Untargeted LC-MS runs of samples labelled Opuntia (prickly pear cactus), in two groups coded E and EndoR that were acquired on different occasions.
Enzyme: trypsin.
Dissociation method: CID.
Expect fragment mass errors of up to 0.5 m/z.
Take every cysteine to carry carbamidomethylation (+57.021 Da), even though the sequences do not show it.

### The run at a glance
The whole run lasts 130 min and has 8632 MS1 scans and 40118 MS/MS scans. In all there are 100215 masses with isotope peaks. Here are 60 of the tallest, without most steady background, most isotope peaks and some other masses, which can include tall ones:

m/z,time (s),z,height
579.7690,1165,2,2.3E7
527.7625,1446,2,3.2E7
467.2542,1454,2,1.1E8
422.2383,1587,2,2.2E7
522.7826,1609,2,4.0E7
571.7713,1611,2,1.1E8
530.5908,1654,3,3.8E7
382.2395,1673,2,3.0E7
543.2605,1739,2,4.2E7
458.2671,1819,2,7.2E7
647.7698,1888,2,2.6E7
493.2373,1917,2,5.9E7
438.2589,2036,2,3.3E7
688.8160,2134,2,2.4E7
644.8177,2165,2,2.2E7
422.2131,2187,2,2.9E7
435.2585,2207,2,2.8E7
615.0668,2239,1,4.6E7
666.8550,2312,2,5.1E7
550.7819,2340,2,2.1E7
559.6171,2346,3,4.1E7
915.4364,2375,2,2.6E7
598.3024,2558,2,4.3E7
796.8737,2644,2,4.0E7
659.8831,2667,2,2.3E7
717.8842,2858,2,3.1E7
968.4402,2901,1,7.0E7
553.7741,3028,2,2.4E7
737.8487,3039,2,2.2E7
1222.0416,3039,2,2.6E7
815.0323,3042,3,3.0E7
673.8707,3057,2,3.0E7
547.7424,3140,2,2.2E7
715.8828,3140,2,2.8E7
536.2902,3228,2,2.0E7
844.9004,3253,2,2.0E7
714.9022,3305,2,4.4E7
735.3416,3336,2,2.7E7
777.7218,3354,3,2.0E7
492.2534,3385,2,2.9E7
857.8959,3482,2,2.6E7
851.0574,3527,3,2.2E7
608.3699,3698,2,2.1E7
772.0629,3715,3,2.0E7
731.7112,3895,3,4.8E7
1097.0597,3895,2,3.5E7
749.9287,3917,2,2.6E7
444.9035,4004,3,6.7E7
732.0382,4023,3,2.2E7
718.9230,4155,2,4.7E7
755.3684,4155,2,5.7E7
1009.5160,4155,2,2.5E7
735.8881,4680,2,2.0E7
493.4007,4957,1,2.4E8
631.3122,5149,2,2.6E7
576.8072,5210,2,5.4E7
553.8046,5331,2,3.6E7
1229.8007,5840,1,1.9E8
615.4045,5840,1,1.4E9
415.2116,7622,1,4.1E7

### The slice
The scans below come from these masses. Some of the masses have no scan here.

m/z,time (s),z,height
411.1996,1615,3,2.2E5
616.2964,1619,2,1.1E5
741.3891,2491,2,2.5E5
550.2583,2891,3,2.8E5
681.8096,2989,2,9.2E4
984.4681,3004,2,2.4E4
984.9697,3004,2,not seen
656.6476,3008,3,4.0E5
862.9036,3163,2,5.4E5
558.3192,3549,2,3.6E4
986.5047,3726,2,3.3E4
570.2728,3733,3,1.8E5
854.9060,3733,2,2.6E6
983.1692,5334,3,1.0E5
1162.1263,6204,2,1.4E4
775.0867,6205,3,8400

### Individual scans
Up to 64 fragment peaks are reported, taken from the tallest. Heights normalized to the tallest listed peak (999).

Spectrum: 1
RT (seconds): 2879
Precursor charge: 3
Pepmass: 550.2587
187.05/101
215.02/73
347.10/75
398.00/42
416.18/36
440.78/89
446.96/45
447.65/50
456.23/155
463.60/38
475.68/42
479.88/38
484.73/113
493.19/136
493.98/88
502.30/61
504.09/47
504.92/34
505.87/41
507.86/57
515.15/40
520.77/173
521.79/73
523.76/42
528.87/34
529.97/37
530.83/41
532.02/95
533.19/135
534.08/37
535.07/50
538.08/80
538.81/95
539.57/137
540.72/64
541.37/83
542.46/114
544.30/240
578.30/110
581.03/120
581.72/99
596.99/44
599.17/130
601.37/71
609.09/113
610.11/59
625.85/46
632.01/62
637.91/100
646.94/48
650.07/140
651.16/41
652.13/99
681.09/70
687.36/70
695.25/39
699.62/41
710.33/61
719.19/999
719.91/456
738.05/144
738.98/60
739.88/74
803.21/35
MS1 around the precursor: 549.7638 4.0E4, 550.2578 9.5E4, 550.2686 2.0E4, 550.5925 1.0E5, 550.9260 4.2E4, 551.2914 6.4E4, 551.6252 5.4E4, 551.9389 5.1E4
Candidate sequences:
* FHLPGETEEDFATR | 0.99
Fragment matches:
544.30 precursor-H2O(3+)
520.77 b9(2+)
456.23 b8(2+)
738.05 y6
609.09 y5
484.73 y8(2+)
578.30 b10(2+)
652.13 b11(2+)
347.10 y3
681.09 b6
738.98 y6 isotope
610.11 y5 isotope
398.00 b3

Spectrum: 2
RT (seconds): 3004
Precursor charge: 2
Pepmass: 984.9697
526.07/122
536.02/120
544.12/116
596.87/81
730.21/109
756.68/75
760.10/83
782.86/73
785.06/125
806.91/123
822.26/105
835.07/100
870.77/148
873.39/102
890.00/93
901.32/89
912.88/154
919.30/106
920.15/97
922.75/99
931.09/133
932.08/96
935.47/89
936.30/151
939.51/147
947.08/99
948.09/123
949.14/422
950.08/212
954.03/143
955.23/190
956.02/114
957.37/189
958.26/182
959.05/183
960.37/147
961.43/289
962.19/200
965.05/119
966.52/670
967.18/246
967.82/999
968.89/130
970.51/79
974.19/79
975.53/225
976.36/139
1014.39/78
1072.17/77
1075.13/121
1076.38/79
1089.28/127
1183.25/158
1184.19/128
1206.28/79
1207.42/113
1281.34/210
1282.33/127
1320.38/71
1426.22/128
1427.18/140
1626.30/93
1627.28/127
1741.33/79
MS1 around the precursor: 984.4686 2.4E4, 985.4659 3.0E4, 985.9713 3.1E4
Candidate sequences:
* CQIDAYQDTLYAHTLR with an M+1 precursor | 0.80
Fragment matches:
975.53 precursor-H2O(2+)
526.07 y4
873.39 y7

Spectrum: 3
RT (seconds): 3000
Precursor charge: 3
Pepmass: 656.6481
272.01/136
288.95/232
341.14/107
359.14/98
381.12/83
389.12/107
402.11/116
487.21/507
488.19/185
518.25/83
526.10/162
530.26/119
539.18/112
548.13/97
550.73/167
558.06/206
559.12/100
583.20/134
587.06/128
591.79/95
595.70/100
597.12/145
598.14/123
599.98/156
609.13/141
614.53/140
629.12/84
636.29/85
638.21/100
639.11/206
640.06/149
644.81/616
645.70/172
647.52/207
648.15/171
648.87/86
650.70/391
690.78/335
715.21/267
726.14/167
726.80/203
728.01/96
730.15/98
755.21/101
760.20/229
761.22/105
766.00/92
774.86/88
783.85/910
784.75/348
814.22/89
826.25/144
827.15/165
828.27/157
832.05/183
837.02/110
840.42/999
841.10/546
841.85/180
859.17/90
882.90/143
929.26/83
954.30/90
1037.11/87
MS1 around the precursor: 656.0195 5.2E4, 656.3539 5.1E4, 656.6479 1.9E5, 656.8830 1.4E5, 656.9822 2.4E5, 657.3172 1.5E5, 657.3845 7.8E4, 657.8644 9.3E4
Candidate sequences:
* CQIDAYQDTLYAHTLR | 0.99
Fragment matches:
840.42 y14(2+)
783.85 y13(2+)
841.10 b14(2+)
650.70 precursor-H2O(3+)
690.78 y11(2+)
288.95 b2
760.20 y6
726.14 y12(2+)
526.10 y4
597.12 y5
609.13 y10(2+)
402.11 b3
389.12 y3
761.22 y6 isotope
548.13 b9(2+)

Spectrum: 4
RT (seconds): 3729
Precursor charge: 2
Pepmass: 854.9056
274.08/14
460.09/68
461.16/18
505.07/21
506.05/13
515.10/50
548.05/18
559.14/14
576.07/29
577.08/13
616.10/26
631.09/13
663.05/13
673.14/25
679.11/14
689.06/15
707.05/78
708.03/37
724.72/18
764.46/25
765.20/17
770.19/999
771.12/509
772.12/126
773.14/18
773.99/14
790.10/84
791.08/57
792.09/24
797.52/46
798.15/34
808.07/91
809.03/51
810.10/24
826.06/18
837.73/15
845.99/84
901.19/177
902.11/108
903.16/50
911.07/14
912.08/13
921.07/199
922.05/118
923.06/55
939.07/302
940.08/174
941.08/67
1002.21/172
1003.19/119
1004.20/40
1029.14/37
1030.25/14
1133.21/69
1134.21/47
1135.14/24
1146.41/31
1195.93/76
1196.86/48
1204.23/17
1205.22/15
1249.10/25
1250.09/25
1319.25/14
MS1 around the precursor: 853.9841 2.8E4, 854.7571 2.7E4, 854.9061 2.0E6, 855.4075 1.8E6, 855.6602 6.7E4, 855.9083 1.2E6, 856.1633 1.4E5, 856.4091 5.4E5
Candidate sequences:
* LFEDAMTMPGGVGEVR | 0.99
Fragment matches:
770.19 y8
771.12 y8 isotope
939.07 b8
921.07 b8-H2O
901.19 y9
940.08 b8 isotope
1002.21 y10
1003.19 y10 isotope
922.05 b8-H2O isotope
902.11 y9 isotope
808.07 b7
790.10 b7-H2O
845.99 precursor-H2O(2+)
707.05 b6
460.09 y4
809.03 b7 isotope
708.03 b6 isotope
798.15 y15(2+)
576.07 b5
616.10 y6
673.14 y7
505.07 b4
461.16 y4 isotope
689.06 b6-H2O
577.08 b5 isotope

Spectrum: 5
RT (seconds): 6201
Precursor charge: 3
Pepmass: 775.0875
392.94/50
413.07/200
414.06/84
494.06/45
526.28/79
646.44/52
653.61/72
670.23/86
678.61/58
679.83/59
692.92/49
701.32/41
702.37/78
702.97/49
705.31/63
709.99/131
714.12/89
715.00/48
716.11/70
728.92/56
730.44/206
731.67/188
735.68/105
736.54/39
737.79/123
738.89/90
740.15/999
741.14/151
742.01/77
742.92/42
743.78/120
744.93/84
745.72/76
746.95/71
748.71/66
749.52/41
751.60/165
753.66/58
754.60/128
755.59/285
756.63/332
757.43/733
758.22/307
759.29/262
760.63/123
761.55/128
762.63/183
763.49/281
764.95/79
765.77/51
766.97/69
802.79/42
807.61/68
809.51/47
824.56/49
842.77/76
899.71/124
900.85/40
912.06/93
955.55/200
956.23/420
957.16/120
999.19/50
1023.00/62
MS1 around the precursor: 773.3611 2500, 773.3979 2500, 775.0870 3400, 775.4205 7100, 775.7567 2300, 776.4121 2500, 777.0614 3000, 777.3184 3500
Candidate sequences:
* LLVDDGEAVGYGDPLVAILPPLS | 0.90
Fragment matches:
757.43 b15(2+)
956.23 b19(2+)
413.07 y4
709.99 y7
899.71 b18(2+)
912.06 b9

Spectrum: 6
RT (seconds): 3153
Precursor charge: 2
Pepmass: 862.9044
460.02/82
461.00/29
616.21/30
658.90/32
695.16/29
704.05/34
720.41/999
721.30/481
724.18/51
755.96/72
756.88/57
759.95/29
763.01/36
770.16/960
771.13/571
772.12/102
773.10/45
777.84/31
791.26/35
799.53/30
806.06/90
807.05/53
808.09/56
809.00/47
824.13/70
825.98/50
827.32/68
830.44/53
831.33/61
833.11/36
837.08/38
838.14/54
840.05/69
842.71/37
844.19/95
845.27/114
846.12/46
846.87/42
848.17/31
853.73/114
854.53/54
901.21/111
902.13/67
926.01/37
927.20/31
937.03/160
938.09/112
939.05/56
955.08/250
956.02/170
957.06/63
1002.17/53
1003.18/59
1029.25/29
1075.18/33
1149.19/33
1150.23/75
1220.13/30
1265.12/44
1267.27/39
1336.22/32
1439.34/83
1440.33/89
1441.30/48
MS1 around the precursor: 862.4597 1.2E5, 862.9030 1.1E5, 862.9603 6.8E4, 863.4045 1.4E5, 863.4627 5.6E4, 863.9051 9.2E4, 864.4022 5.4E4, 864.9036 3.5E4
Compared with scan 4, this peptide measures about 16.00 Da heavier. The peaks in common include scan 4's y4, y6, y8 and y9. Moved by the same mass: that scan's b7 to 824.13, b8 to 955.08.
Candidate sequences:
* LFEDAM(ox)TMPGGVGEVR | 0.98
Fragment matches:
770.16 y8
771.13 y8 isotope
955.08 b8
956.02 b8 isotope
937.03 b8-H2O
853.73 precursor-H2O(2+)
938.09 b8-H2O isotope
901.21 y9
806.06 b7-H2O
460.02 y4
824.13 b7
902.13 y9 isotope
807.05 b7-H2O isotope
616.21 y6
695.16 a6
461.00 y4 isotope

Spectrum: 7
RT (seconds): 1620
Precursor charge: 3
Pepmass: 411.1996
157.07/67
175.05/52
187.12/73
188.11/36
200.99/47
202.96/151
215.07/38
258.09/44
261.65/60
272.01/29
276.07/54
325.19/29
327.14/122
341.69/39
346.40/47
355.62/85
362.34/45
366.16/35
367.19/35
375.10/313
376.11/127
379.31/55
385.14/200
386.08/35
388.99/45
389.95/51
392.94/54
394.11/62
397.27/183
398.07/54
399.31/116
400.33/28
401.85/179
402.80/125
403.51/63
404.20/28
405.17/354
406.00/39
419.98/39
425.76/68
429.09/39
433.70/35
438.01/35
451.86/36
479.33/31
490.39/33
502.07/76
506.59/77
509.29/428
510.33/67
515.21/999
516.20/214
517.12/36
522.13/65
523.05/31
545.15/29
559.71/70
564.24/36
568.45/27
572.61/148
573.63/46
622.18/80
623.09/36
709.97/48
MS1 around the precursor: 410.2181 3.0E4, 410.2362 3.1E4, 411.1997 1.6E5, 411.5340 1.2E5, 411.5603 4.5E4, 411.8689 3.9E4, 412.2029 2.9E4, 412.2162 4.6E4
Candidate sequences:
* SDYKDTFVEK | 0.99
Fragment matches:
515.21 y8(2+)
405.17 precursor-H2O(3+)
375.10 y3
202.96 b2
572.61 y9(2+)
355.62 b6(2+)
522.13 y4
276.07 y2
366.16 b3

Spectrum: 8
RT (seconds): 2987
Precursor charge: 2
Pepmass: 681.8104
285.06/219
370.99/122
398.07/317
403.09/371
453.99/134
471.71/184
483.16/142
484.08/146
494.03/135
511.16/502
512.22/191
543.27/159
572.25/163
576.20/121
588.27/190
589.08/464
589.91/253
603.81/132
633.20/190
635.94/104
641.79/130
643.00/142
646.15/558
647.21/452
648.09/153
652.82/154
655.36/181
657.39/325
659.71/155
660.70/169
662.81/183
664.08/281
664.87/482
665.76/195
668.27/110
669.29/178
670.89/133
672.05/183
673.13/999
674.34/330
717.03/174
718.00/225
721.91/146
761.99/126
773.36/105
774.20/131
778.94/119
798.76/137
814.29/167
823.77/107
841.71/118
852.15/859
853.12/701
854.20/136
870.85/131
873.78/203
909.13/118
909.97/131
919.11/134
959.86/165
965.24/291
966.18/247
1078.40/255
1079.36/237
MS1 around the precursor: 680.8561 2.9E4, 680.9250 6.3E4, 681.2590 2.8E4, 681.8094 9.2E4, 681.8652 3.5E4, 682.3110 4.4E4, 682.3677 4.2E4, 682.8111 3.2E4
Candidate sequences:
* ADQECIGWLDR | 0.95
Fragment matches:
673.13 precursor-H2O(2+)
646.15 y5
589.08 y4
403.09 y3
717.03 b6
774.20 b7

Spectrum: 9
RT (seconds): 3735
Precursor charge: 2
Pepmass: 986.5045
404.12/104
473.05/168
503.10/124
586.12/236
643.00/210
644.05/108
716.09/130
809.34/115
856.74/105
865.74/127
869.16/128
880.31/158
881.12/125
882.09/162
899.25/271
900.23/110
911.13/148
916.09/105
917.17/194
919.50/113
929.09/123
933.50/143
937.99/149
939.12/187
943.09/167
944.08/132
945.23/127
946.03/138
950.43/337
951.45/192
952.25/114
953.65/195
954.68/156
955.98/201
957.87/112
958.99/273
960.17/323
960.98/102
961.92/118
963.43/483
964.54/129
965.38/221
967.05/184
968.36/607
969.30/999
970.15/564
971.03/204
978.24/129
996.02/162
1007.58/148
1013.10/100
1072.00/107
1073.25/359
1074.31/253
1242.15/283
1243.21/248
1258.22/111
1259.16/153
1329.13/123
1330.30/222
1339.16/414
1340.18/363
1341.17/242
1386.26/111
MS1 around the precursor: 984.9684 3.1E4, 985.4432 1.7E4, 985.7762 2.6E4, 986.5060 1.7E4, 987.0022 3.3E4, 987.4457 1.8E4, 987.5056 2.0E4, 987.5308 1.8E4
Candidate sequences:
* LVCAQAANANPLYLYYK | 0.90
Fragment matches:
1073.25 y8
899.25 b9
1074.31 y8 isotope
586.12 y4
643.00 b6
473.05 y3
880.31 y15(2+)
900.23 b9 isotope
644.05 b6 isotope
1013.10 b10

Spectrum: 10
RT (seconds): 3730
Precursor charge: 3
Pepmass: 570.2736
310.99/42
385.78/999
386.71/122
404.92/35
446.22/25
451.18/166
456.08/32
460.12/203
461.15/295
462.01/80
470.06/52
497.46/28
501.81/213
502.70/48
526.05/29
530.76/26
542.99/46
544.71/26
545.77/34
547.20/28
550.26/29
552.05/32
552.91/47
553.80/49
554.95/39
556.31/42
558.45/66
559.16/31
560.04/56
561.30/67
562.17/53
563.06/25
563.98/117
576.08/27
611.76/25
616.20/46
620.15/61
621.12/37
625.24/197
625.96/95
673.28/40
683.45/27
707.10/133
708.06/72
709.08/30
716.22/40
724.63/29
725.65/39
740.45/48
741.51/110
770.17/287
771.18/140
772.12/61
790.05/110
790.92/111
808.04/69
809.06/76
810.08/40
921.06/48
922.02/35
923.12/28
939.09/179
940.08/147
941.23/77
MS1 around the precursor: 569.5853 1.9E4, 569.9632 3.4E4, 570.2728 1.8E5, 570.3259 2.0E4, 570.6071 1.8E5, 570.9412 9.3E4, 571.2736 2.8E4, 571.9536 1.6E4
The same neutral mass as scan 4, at another charge and at about the same time. Shared peaks include scan 4's b5, b6, b7, b8, y4, y7 and y8.
Candidate sequences:
* LFEDAMTMPGGVGEVR | 0.99
Fragment matches:
385.78 y8(2+)
461.15 b8-H2O(2+)
770.17 y8
501.81 y10(2+)
460.12 y4
625.24 b12(2+)
939.09 b8
451.18 y9(2+)
771.18 y8 isotope
707.10 b6
790.05 b7-H2O
708.06 b6 isotope
808.04 b7
673.28 y7
559.16 y5
724.63 y14(2+)
576.08 b5

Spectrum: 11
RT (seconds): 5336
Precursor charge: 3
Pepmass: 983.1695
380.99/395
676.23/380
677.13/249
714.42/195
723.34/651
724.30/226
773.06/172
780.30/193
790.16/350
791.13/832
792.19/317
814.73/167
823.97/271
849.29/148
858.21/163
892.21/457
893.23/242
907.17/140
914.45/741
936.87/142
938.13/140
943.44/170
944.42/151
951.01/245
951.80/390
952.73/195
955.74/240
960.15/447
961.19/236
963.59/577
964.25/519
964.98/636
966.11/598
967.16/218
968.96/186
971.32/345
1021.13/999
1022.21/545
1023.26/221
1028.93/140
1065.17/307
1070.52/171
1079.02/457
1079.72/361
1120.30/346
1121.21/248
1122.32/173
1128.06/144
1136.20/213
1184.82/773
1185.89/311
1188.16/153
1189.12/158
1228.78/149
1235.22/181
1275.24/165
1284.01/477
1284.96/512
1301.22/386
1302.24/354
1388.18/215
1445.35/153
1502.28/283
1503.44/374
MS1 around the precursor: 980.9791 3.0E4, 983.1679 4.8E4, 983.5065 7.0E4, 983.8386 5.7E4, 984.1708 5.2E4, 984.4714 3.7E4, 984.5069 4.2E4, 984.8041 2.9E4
Candidate sequences:
* YGQAGEALGLDLLSNPDLVETDPVVSFK | 0.99
Fragment matches:
1021.13 y9
791.13 y7
1184.82 b23(2+)
914.45 b18(2+)
723.34 y13(2+)
963.59 b19(2+)
1022.21 y9 isotope
1284.01 b25(2+)
892.21 y8
1079.02 b21(2+)
960.15 b10
380.99 y3
676.23 y6
1079.72 y20(2+)
790.16 b8
1120.30 y10
792.19 y7 isotope
823.97 y15(2+)
1121.21 y10 isotope
893.23 y8 isotope
961.19 b10 isotope
1136.20 b22(2+) or y21(2+)
780.30 y14(2+)
773.06 b8-NH3
814.73 y15-H2O(2+)
858.21 b17(2+)
1445.35 y13
936.87 y17(2+)

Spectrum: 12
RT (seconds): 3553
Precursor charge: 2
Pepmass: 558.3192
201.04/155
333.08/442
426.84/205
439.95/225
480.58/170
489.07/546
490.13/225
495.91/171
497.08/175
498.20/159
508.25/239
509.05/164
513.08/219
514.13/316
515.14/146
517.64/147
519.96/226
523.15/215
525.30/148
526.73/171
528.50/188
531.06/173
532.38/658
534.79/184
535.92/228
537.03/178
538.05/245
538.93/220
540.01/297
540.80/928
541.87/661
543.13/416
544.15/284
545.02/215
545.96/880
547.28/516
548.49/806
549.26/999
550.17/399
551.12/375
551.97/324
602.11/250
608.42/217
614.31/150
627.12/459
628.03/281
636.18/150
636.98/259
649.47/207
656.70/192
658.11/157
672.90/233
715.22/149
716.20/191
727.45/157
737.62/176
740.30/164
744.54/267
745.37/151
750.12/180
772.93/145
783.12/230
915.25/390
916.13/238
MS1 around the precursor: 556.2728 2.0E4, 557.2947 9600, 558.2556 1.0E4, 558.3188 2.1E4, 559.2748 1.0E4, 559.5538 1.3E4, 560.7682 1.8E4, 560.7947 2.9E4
Candidate sequences:
* SIAELLGVDAK | 0.95
Fragment matches:
549.26 precursor-H2O(2+)
489.07 y5
627.12 b6
333.08 y3
915.25 y9
514.13 b5
602.11 y6
916.13 y9 isotope
783.12 b8
490.13 y5 isotope
201.04 b2
715.22 y7
515.14 b5 isotope

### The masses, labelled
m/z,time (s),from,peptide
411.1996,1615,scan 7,SDYKDTFVEK
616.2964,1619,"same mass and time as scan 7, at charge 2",SDYKDTFVEK
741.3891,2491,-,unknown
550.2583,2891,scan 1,FHLPGETEEDFATR
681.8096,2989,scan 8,ADQECIGWLDR
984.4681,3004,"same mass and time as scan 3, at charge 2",CQIDAYQDTLYAHTLR
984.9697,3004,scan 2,CQIDAYQDTLYAHTLR with an M+1 precursor (uncertain)
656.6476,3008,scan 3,CQIDAYQDTLYAHTLR
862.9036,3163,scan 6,LFEDAM(ox)TMPGGVGEVR
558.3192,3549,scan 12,SIAELLGVDAK
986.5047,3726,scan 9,LVCAQAANANPLYLYYK
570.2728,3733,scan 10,LFEDAMTMPGGVGEVR
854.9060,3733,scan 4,LFEDAMTMPGGVGEVR
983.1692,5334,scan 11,YGQAGEALGLDLLSNPDLVETDPVVSFK
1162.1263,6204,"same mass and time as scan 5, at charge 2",LLVDDGEAVGYGDPLVAILPPLS
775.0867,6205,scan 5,LLVDDGEAVGYGDPLVAILPPLS